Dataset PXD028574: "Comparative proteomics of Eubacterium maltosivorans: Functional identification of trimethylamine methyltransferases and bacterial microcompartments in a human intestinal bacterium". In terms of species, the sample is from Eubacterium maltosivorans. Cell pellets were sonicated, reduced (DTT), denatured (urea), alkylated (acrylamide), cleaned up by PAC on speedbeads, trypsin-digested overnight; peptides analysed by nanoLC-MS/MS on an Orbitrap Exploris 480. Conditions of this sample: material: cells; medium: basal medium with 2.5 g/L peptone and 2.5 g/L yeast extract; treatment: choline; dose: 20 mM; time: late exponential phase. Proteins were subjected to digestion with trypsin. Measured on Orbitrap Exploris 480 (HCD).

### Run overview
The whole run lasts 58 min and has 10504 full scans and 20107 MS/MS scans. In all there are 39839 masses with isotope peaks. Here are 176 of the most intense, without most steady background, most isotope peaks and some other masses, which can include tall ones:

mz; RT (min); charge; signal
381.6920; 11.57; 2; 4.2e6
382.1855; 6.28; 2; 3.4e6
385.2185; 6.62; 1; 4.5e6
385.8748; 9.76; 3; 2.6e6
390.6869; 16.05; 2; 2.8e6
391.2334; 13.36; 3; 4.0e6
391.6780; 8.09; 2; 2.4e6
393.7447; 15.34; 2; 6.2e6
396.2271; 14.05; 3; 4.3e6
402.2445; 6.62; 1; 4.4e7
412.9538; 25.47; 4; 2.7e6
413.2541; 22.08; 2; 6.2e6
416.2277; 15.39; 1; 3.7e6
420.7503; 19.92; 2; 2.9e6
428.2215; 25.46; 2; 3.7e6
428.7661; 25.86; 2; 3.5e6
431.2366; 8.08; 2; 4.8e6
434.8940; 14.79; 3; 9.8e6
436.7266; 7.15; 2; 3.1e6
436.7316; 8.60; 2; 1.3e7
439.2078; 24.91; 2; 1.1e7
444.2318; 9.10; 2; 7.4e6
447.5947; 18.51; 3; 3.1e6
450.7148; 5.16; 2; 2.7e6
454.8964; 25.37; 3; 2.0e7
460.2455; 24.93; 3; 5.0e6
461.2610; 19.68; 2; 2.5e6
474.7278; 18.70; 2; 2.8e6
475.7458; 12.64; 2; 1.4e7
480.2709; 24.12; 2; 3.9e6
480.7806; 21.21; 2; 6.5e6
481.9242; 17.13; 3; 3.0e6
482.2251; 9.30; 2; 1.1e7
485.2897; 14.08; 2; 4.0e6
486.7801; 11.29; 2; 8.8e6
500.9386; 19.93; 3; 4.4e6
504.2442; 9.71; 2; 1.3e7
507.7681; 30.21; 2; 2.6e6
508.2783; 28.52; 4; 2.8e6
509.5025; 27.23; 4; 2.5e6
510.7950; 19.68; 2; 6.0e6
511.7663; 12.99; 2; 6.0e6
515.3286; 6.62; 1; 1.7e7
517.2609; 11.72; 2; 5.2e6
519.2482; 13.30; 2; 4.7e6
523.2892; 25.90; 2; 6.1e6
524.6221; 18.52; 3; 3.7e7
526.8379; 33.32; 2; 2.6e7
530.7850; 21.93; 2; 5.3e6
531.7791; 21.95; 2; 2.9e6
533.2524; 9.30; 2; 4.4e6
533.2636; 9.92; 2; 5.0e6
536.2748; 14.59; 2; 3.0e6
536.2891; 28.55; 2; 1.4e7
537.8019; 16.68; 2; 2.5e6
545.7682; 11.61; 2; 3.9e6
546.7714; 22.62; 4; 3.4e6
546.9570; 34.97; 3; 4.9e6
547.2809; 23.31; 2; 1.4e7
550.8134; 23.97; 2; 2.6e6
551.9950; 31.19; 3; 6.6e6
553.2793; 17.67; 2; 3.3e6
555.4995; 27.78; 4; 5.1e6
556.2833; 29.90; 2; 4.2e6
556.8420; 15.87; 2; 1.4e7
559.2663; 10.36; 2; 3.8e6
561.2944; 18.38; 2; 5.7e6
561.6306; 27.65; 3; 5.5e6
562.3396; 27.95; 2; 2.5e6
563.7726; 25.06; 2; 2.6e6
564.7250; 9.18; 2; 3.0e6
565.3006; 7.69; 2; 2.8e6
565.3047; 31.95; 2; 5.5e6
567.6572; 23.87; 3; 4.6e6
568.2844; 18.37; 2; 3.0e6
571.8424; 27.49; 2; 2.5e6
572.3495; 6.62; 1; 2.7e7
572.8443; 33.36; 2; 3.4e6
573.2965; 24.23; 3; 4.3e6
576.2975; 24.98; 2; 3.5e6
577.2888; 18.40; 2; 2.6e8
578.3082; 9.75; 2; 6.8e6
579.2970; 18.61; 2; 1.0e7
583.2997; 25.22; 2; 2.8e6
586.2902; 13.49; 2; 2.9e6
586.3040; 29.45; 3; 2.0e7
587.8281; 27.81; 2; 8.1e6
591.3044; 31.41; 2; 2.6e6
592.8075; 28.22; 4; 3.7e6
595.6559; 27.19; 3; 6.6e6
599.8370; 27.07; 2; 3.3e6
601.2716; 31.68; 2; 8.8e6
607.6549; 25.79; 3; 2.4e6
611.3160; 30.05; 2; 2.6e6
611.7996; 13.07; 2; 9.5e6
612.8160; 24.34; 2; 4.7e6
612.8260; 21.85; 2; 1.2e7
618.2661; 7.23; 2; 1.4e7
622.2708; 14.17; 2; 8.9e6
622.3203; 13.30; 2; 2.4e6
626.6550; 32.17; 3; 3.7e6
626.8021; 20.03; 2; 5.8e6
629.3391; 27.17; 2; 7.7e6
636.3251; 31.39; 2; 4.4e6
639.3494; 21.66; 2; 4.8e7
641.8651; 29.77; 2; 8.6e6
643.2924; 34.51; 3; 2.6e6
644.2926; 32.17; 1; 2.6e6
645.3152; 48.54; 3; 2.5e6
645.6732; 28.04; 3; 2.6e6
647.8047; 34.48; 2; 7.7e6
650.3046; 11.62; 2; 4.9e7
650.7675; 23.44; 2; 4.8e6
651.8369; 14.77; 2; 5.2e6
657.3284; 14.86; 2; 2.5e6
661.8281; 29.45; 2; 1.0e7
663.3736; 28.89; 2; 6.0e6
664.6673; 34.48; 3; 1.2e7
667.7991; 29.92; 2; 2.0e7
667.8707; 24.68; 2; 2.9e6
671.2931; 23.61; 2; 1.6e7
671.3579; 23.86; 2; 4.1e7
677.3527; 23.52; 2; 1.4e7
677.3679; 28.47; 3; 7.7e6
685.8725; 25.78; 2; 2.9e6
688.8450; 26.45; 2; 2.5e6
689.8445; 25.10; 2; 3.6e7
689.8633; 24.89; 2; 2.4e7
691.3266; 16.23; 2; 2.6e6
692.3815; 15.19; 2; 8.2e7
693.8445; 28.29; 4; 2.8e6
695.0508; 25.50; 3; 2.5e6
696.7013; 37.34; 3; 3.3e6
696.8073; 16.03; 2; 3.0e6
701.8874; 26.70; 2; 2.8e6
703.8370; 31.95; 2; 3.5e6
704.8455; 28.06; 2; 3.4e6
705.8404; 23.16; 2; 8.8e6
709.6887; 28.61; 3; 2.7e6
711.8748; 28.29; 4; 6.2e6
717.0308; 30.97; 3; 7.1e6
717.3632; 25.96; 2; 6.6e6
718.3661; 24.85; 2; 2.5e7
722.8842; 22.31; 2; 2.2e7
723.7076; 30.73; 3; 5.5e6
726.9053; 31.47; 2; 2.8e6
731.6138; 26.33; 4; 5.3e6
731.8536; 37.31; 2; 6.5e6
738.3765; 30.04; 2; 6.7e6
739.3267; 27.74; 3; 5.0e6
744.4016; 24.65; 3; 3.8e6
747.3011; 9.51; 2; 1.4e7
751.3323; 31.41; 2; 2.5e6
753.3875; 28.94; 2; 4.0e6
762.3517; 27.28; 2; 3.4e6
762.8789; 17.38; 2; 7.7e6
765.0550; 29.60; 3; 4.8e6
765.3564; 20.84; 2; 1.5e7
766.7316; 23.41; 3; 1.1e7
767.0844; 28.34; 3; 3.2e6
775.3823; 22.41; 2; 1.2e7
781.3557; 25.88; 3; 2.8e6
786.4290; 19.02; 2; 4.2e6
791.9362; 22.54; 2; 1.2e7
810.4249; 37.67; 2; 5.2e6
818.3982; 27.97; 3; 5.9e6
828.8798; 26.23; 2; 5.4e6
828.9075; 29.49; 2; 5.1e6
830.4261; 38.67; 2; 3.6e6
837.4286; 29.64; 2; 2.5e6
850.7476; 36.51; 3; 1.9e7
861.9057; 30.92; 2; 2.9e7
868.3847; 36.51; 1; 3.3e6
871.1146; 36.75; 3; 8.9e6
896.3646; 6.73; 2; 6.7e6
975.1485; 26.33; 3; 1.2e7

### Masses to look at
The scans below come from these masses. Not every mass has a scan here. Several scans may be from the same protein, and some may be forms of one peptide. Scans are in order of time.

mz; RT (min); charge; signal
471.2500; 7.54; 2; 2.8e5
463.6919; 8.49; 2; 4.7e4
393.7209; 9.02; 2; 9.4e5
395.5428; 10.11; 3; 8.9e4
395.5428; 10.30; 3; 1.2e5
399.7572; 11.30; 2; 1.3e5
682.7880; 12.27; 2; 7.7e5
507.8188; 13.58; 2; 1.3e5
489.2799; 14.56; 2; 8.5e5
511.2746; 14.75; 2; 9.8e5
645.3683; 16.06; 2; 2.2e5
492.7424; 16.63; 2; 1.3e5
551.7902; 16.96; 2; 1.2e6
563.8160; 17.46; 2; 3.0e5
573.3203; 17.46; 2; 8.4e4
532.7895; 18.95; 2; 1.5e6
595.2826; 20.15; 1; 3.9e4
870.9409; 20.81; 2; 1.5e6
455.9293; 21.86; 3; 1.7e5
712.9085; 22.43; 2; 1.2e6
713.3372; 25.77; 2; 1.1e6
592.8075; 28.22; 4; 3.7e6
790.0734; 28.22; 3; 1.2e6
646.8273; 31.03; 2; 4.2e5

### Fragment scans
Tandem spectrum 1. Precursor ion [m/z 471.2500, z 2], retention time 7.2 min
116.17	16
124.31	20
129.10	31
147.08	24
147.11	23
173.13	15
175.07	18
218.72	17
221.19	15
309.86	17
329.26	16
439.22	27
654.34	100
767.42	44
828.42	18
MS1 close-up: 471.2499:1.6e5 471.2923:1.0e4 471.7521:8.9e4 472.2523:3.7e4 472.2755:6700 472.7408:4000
Peak assignments: 147.11 (y_1 +K), 439.22 (y_3 +YE), 654.34 (y_5 +SK), 767.42 (y_6 +I), 175.07 (b_2 +SS), 129.10 (y_1-H2O), 147.08 (a_2)
Likeliest peptide: SSISKYEK
How sure: confident, 98%
Protein: Helix-turn-helix domain-containing protein (CPZ25_018555, A0A4P9CC36)

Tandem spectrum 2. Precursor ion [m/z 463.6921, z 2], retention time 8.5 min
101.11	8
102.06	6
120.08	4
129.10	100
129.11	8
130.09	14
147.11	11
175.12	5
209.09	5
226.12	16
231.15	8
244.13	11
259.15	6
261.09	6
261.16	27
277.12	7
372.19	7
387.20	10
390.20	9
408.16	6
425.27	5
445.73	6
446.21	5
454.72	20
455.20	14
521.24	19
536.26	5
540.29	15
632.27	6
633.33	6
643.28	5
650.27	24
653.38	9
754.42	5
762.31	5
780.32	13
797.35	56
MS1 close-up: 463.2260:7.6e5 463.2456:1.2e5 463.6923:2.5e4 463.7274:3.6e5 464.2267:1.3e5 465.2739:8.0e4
Peak assignments: none made
Likeliest peptide: not identified

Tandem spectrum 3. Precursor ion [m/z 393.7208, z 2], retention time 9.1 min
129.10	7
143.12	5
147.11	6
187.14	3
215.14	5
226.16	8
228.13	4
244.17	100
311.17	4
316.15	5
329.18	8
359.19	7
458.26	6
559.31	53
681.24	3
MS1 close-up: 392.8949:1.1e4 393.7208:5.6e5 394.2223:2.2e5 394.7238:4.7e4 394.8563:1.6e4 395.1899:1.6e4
Peak assignments: 147.11 (y_1 +K), 244.17 (y_2 +P), 359.19 (y_3 +D), 458.26 (y_4 +V), 559.31 (y_5 +T), 228.13 (b_3 +GGI), 329.18 (b_4 +T), 129.10 (y_1-H2O), 226.16 (y_2-H2O), 311.17 (b_4-H2O), 187.14 (int IT-CO), 215.14 (int IT), 316.15 (int TVD)
Likeliest peptide: GGITVDPK
How sure: confident, 99%
Protein: Glutamate dehydrogenase (CPZ25_017985, A0A4P9CEG8)

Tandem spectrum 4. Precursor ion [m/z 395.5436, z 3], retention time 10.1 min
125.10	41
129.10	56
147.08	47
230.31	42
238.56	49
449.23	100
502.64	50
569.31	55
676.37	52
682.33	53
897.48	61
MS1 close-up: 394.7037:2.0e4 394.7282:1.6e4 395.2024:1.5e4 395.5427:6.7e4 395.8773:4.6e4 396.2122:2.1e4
Peak assignments: none made
Likeliest peptide: no confident match

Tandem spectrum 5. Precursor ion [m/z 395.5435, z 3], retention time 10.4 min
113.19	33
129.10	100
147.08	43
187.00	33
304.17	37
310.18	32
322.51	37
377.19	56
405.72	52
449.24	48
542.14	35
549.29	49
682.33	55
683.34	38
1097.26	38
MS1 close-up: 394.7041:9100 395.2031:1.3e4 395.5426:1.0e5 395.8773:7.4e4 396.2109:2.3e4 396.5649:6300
Peak assignments: 682.33 (y_5), 405.72 (y_6++ +K), 449.24 (y_7++ +S), 549.29 (y_9++ +SI), 129.10 (y_1-H2O), 147.08 (a_2)
Likeliest peptide: SSISKYEKDK
How sure: probable, 90%
Protein: Helix-turn-helix domain-containing protein (CPZ25_018555, A0A4P9CC36)

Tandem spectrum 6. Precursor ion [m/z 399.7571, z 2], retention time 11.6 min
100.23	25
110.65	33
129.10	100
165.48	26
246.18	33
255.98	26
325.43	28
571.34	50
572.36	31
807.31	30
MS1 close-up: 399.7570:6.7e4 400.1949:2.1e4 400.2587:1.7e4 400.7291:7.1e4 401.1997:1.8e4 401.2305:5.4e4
Peak assignments: 246.18 (y_2 +VK), 571.34 (y_5 +PLD), 129.10 (y_1-H2O)
Likeliest peptide: KVPLDVK
How sure: probable, 90%
Protein: Co-chaperonin GroES (groES, A0A4V1GMF6)

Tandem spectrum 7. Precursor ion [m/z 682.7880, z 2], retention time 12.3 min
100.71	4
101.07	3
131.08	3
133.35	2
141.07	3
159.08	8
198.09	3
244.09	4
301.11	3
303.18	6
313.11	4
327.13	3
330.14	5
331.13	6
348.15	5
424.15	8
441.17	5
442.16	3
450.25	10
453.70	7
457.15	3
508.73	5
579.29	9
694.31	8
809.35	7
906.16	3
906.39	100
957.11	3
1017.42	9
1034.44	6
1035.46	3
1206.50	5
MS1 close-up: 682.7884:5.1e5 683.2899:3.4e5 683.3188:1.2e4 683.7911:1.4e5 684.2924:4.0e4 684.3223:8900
Peak assignments: 303.18 (y_3 +GAR), 450.25 (y_4 +F), 579.29 (y_5 +E), 694.31 (y_6 +D), 809.35 (y_7 +D), 906.39 (y_8 +P), 453.70 (y_8++), 1034.44 (y_9 +Q), 1206.50 (y_11 +GD), 159.08 (b_2 +GT), 331.13 (b_4 +GD), 1017.42 (y_9-NH3), 508.73 (y_9-H2O++), 141.07 (b_2-H2O), 198.09 (b_3-H2O), 313.11 (b_4-H2O), 441.17 (b_5-H2O), 442.16 (b_5-NH3), 131.08 (a_2), 244.09 (int DQ), 101.07 (imm Q)
Likeliest peptide: GTGDQPDDEFGAR
How sure: confident, 99%
Protein: Adenylosuccinate synthetase (purA, A0A4P9C7V0)

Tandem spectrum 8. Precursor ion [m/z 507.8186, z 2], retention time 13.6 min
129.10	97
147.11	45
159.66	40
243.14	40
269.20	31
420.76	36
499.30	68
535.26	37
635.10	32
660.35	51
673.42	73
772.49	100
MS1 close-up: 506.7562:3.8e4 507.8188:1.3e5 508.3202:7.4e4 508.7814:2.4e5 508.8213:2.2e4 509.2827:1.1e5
Peak assignments: 147.11 (y_1 +K), 673.42 (y_6), 772.49 (y_7 +V), 243.14 (b_2 +NK), 129.10 (y_1-H2O), 499.30 (parent-NH3++)
Likeliest peptide: NKVKDGLIK
How sure: probable, 85%
Protein: Dihydrolipoyl dehydrogenase (lpdA, A0A4P9CBA1)

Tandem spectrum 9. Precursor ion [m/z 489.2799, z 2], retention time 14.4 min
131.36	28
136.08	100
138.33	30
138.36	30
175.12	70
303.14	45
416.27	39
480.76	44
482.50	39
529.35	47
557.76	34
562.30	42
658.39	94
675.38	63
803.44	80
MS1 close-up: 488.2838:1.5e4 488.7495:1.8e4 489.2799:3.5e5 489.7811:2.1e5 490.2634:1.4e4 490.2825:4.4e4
Peak assignments: 175.12 (y_1 +R), 529.35 (y_4 +LIQ), 658.39 (y_5 +E), 562.30 (b_4), 675.38 (b_5 +I), 803.44 (b_6 +Q), 303.14 (b_2-NH3), 480.76 (parent-NH3++), 136.08 (imm Y)
Likeliest peptide: YRELIQR
How sure: confident, 99%
Protein: Small ribosomal subunit protein uS15 (rpsO, A0A4P9C6T0)

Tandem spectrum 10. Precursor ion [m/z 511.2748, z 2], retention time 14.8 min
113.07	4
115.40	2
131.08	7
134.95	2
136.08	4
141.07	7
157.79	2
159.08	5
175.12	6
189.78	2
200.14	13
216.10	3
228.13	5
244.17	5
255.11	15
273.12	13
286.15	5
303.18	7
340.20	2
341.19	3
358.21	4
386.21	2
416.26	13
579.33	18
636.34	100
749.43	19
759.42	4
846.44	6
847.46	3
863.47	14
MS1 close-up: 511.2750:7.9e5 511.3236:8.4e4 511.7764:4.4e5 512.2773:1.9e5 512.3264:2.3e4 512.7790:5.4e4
Peak assignments: 175.12 (y_1 +R), 303.18 (y_2 +Q), 416.26 (y_3 +I), 579.33 (y_4 +Y), 636.34 (y_5 +G), 749.43 (y_6 +L), 863.47 (y_7 +N), 159.08 (b_2 +GT), 273.12 (b_3 +N), 386.21 (b_4 +L), 286.15 (y_2-NH3), 846.44 (y_7-NH3), 141.07 (b_2-H2O), 255.11 (b_3-H2O), 131.08 (a_2), 358.21 (a_4), 200.14 (int NL-CO), 216.10 (int TN), 228.13 (int NL), 136.08 (imm Y)
Likeliest peptide: GTNLGYIQR
How sure: confident, 99%
Protein: ATP-dependent 6-phosphofructokinase (pfkA, A0A4P9C8Y5)

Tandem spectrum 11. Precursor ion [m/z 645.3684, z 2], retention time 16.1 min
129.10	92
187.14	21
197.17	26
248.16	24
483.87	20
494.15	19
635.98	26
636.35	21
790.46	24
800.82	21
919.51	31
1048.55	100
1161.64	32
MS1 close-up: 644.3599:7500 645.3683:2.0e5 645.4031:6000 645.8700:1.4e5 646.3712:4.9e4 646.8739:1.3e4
Peak assignments: 248.16 (y_2 +TK), 790.46 (y_7), 919.51 (y_8 +E), 1048.55 (y_9 +E), 1161.64 (y_10 +I), 129.10 (y_1-H2O), 636.35 (parent-H2O++)
Likeliest peptide: KIEELTQVTTK
How sure: confident, 99%
Protein: ATP-dependent 6-phosphofructokinase (pfkA, A0A4P9C8Y5)

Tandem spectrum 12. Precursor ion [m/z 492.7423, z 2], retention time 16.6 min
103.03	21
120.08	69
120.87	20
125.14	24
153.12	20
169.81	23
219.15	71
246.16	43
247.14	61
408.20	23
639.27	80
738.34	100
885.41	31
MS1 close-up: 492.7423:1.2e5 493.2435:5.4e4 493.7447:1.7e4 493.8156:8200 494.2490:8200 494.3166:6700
Peak assignments: 246.16 (y_2 +AR), 639.27 (y_5 +YDD), 738.34 (y_6 +V), 885.41 (y_7 +F), 247.14 (b_2 +VF), 219.15 (a_2), 120.08 (imm F)
Likeliest peptide: VFVYDDAR
How sure: confident, 99%
Protein: Electron transfer flavoprotein subunit alpha (CPZ25_002240, A0A4P9C4F4)

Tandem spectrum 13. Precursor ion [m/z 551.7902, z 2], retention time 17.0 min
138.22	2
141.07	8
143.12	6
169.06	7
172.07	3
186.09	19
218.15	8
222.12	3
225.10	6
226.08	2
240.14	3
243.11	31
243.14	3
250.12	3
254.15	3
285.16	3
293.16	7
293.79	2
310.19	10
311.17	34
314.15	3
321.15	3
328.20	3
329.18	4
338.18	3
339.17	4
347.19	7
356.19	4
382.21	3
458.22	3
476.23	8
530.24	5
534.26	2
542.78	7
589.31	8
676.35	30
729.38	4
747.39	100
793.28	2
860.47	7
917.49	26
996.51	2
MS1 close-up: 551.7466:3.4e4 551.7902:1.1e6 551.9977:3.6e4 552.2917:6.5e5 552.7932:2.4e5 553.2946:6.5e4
Peak assignments: 218.15 (y_2 +AK), 347.19 (y_3 +E), 476.23 (y_4 +E), 589.31 (y_5 +L), 676.35 (y_6 +S), 747.39 (y_7 +A), 860.47 (y_8 +I), 917.49 (y_9 +G), 186.09 (b_2 +AN), 243.11 (b_3 +G), 356.19 (b_4 +I), 329.18 (y_3-H2O), 458.22 (y_4-H2O), 729.38 (y_7-H2O), 169.06 (b_2-NH3), 225.10 (b_3-H2O), 226.08 (b_3-NH3), 338.18 (b_4-H2O), 339.17 (b_4-NH3), 328.20 (a_4), 542.78 (parent-H2O++), 172.07 (int NG), 285.16 (int NGI)
Likeliest peptide: ANGIASLEEAK
How sure: confident, 99%
Protein: GGGtGRT protein (CPZ25_016665, A0A4V1GMD3)

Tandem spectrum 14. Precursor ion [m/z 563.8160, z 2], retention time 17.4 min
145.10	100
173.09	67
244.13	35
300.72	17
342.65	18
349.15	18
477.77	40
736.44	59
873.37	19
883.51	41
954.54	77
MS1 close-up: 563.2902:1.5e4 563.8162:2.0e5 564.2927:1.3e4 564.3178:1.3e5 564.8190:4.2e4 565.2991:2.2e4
Peak assignments: 736.44 (y_6), 883.51 (y_7 +F), 954.54 (y_8 +A), 477.77 (y_8++), 173.09 (b_2 +TA), 244.13 (b_3 +A), 145.10 (a_2), 349.15 (int NYA)
Likeliest peptide: TAAFNYAIKK
How sure: probable, 90%
Protein: Glutamate dehydrogenase (CPZ25_017985, A0A4P9CEG8)

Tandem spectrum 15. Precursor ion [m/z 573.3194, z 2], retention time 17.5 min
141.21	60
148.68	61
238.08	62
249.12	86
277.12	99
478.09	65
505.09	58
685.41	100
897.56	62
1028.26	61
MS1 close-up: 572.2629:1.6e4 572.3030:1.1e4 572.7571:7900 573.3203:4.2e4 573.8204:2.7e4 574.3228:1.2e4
Peak assignments: 685.41 (y_6), 277.12 (b_2 +FE), 249.12 (a_2)
Likeliest peptide: FEALDARPVK
How sure: possible, 60%
Protein: Propanediol dehydratase large subunit PduC (pduC, A0A4P9C890), if the peptide is right

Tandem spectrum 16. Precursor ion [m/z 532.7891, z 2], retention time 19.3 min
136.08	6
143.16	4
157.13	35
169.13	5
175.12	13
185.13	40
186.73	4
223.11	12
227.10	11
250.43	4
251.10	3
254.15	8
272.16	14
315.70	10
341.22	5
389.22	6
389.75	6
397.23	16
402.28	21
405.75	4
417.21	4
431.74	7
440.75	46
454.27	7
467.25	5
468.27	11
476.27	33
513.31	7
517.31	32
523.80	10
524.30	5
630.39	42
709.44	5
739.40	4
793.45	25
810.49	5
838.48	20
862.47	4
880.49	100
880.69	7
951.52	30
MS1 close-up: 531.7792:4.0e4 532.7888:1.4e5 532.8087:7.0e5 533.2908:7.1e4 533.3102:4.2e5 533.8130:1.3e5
Peak assignments: 175.12 (y_1 +R), 185.13 (b_2 +LA), 272.16 (b_3 +S), 254.15 (b_3-H2O), 417.21 (b_4-H2O), 157.13 (a_2), 136.08 (imm Y)
Likeliest peptide: LASYLENVR
How sure: unlikely, 30%

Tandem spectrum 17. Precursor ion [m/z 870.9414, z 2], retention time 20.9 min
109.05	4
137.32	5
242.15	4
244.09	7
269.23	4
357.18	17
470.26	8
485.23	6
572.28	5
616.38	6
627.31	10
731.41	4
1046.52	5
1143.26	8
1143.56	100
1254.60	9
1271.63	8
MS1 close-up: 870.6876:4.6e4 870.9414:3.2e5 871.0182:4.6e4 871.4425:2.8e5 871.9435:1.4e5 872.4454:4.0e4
Peak assignments: 616.38 (y_6), 731.41 (y_7 +D), 1046.52 (y_10 +ADE), 1143.56 (y_11 +P), 572.28 (y_11++), 1271.63 (y_12 +Q), 357.18 (b_4), 470.26 (b_5 +L), 1254.60 (y_12-NH3), 627.31 (y_12-H2O++), 242.15 (int LQ), 244.09 (int DAG)
Likeliest peptide: IDAGLQPADEDTVVAAR
How sure: probable, 90%
Protein: Propanediol dehydratase large subunit PduC (pduC, A0A4P9C890)

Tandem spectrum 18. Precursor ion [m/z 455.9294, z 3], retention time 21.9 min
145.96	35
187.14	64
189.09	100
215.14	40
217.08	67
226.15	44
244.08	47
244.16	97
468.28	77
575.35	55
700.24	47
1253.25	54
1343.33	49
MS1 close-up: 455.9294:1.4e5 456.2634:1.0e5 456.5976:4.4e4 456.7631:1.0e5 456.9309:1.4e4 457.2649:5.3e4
Peak assignments: 244.16 (y_2 +PK), 468.28 (y_8++), 575.35 (y_10++ +TL), 217.08 (b_2 +SE), 226.15 (y_2-H2O), 189.09 (a_2), 187.14 (int TL-CO), 215.14 (int TL)
Likeliest peptide: SETLEAIHKLPK
How sure: probable, 90%
Protein: Phosphoenolpyruvate carboxykinase (CPZ25_016515, A0A4V1GMD0)

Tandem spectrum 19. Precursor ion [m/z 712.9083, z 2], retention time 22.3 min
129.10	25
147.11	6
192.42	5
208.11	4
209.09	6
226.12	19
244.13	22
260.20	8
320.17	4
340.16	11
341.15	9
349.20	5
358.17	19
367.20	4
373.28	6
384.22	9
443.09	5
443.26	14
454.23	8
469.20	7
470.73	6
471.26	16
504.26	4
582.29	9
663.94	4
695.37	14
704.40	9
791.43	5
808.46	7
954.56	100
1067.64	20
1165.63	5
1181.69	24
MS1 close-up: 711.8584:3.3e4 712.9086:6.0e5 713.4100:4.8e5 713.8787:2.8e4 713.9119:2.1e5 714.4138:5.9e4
Peak assignments: 147.11 (y_1 +K), 260.20 (y_2 +I), 373.28 (y_3 +L), 954.56 (y_8), 1067.64 (y_9 +L), 1181.69 (y_10 +N), 244.13 (b_2 +DK), 358.17 (b_3 +N), 471.26 (b_4 +L), 1165.63 (b_10), 129.10 (y_1-H2O), 226.12 (b_2-H2O), 340.16 (b_3-H2O), 341.15 (b_3-NH3), 454.23 (b_4-NH3), 443.26 (a_4), 704.40 (parent-NH3++), 469.20 (int PENQ), 582.29 (int PENQL), 695.37 (int PENQLL)
Likeliest peptide: DKNLPENQLLIK
How sure: confident, 99%
Protein: Helix-turn-helix domain-containing protein (CPZ25_018555, A0A4P9CC36)

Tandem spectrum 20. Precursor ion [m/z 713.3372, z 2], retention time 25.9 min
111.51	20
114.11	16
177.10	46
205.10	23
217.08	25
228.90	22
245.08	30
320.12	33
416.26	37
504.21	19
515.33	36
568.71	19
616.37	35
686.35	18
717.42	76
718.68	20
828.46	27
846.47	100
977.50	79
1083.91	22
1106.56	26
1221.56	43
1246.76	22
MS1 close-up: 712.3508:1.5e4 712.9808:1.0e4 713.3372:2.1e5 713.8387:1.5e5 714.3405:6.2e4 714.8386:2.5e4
Peak assignments: 416.26 (y_4), 515.33 (y_5 +V), 616.37 (y_6 +T), 717.42 (y_7 +T), 846.47 (y_8 +E), 977.50 (y_9 +M), 1106.56 (y_10 +E), 1221.56 (y_11 +D), 205.10 (b_2 +GF), 320.12 (b_3 +D), 828.46 (y_8-H2O), 177.10 (a_2), 217.08 (int DE-CO), 245.08 (int DE)
Likeliest peptide: GFDEMETTVGIAR
How sure: confident, 99%
Protein: Propanediol dehydratase large subunit PduC (pduC, A0A4P9C890)

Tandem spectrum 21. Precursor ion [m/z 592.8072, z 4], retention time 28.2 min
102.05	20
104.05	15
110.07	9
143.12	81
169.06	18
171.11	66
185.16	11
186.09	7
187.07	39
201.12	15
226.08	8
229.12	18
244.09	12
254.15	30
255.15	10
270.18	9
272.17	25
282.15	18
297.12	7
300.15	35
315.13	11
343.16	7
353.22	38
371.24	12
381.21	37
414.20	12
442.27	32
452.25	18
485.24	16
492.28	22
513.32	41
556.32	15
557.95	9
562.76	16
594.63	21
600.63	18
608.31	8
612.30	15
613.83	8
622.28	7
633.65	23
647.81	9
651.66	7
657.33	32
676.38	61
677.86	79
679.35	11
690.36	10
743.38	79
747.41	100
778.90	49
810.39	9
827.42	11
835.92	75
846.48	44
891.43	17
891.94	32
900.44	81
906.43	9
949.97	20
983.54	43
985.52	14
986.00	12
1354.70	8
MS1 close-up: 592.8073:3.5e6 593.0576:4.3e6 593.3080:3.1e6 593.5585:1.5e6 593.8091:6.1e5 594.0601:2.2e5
Peak assignments: 272.17 (y_2 +PR), 371.24 (y_3 +V), 442.27 (y_4 +A), 513.32 (y_5 +A), 676.38 (y_6 +Y), 747.41 (y_7 +A), 846.48 (y_8 +V), 983.54 (y_9 +H), 492.28 (y_9++), 556.32 (y_10++ +K), 613.83 (y_11++ +D), 677.86 (y_13++ +GA), 743.38 (y_14++ +M), 778.90 (y_15++ +A), 835.92 (y_16++ +N), 900.44 (y_17++ +E), 600.63 (y_17+++), 949.97 (y_18++ +V), 633.65 (y_18+++), 657.33 (y_19+++ +A), 690.36 (y_20+++ +V), 187.07 (b_2 +EG), 300.15 (b_3 +I), 827.42 (y_16-NH3++), 891.43 (y_17-H2O++), 891.94 (y_17-NH3++), 169.06 (b_2-H2O), 282.15 (b_3-H2O), 381.21 (b_4-H2O), 102.05 (a_1), 143.12 (int GI-CO), 171.11 (int GI), 186.09 (int NA), 201.12 (int VE-CO), 226.08 (int EN-H2O), 229.12 (int VE), 244.09 (int EN), 270.18 (int GIV), 297.12 (int ENA-H2O), 315.13 (int ENA), 343.16 (int VEN), 414.20 (int AVEN), 104.05 (imm M), 110.07 (imm H)
Likeliest peptide: EGIVAVENAMGADKHVAYAAVPR
How sure: confident, 99%
Protein: Dihydrolipoyl dehydrogenase (lpdA, A0A4P9CBA1)

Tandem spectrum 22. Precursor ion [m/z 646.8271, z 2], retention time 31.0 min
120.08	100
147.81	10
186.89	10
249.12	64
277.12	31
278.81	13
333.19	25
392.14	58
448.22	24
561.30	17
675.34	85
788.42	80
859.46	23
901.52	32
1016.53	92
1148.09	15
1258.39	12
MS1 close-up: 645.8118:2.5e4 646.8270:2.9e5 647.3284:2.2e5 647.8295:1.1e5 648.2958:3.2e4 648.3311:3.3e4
Peak assignments: 333.19 (y_3 +SAR), 448.22 (y_4 +D), 561.30 (y_5 +L), 675.34 (y_6 +N), 788.42 (y_7 +L), 901.52 (y_8 +L), 1016.53 (y_9 +D), 277.12 (b_2 +FE), 392.14 (b_3 +D), 249.12 (a_2), 120.08 (imm F)
Likeliest peptide: FEDLLNLDSAR
How sure: confident, 99%
Protein: Adenylosuccinate synthetase (purA, A0A4P9C7V0)

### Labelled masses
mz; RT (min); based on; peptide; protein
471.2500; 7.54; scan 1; SSISKYEK; Helix-turn-helix domain-containing protein (A0A4P9CC36)
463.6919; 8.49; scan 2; unlabelled; -
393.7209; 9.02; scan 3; GGITVDPK; Glutamate dehydrogenase (A0A4P9CEG8)
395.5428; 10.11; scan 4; unlabelled; -
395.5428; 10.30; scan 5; SSISKYEKDK; Helix-turn-helix domain-containing protein (A0A4P9CC36)
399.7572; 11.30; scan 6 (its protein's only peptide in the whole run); KVPLDVK; groES (rests on one peptide)
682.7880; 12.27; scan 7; GTGDQPDDEFGAR; purA
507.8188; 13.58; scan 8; NKVKDGLIK; lpdA
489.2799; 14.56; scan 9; YRELIQR; rpsO
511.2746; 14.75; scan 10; GTNLGYIQR; pfkA
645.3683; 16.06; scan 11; KIEELTQVTTK; pfkA
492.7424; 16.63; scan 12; VFVYDDAR; Electron transfer flavoprotein subunit alpha (A0A4P9C4F4)
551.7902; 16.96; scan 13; ANGIASLEEAK; GGGtGRT protein (A0A4V1GMD3)
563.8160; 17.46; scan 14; TAAFNYAIKK; Glutamate dehydrogenase (A0A4P9CEG8)
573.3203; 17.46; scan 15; FEALDARPVK (uncertain); pduC, if the peptide is right
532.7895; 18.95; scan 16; LASYLENVR (only a guess); -
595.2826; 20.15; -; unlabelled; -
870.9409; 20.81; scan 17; IDAGLQPADEDTVVAAR; pduC
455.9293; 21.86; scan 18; SETLEAIHKLPK; Phosphoenolpyruvate carboxykinase (A0A4V1GMD0)
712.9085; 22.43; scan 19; DKNLPENQLLIK; Helix-turn-helix domain-containing protein (A0A4P9CC36)
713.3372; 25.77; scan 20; GFDEMETTVGIAR; pduC
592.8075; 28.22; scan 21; EGIVAVENAMGADKHVAYAAVPR; lpdA
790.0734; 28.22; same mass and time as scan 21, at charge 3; EGIVAVENAMGADKHVAYAAVPR; lpdA
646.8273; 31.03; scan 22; FEDLLNLDSAR; purA

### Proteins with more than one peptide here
- Scans 1, 5 and 19: 3 peptides of Helix-turn-helix domain-containing protein (CPZ25_018555, A0A4P9CC36). These scans cover residues 49-68 of its 139 residues.
- Scans 3 and 14: 2 peptides of Glutamate dehydrogenase (CPZ25_017985, A0A4P9CEG8). These scans cover residues 106-113 and 396-405 of its 416 residues.
- Scans 7 and 22: 2 peptides of Adenylosuccinate synthetase (purA, A0A4P9C7V0). These scans cover residues 144-154 and 287-299 of its 421 residues.
- Scans 8 and 21: 2 peptides of Dihydrolipoyl dehydrogenase (lpdA, A0A4P9CBA1). These scans cover residues 85-93 and 319-341 of its 457 residues.
- Scans 10 and 11: 2 peptides of ATP-dependent 6-phosphofructokinase (pfkA, A0A4P9C8Y5). These scans cover residues 232-251 of its 318 residues.
- Scans 17 and 20: 2 peptides of Propanediol dehydratase large subunit PduC (pduC, A0A4P9C890). These scans cover residues 165-177 and 396-412 of its 552 residues. Scan 15 may belong here too.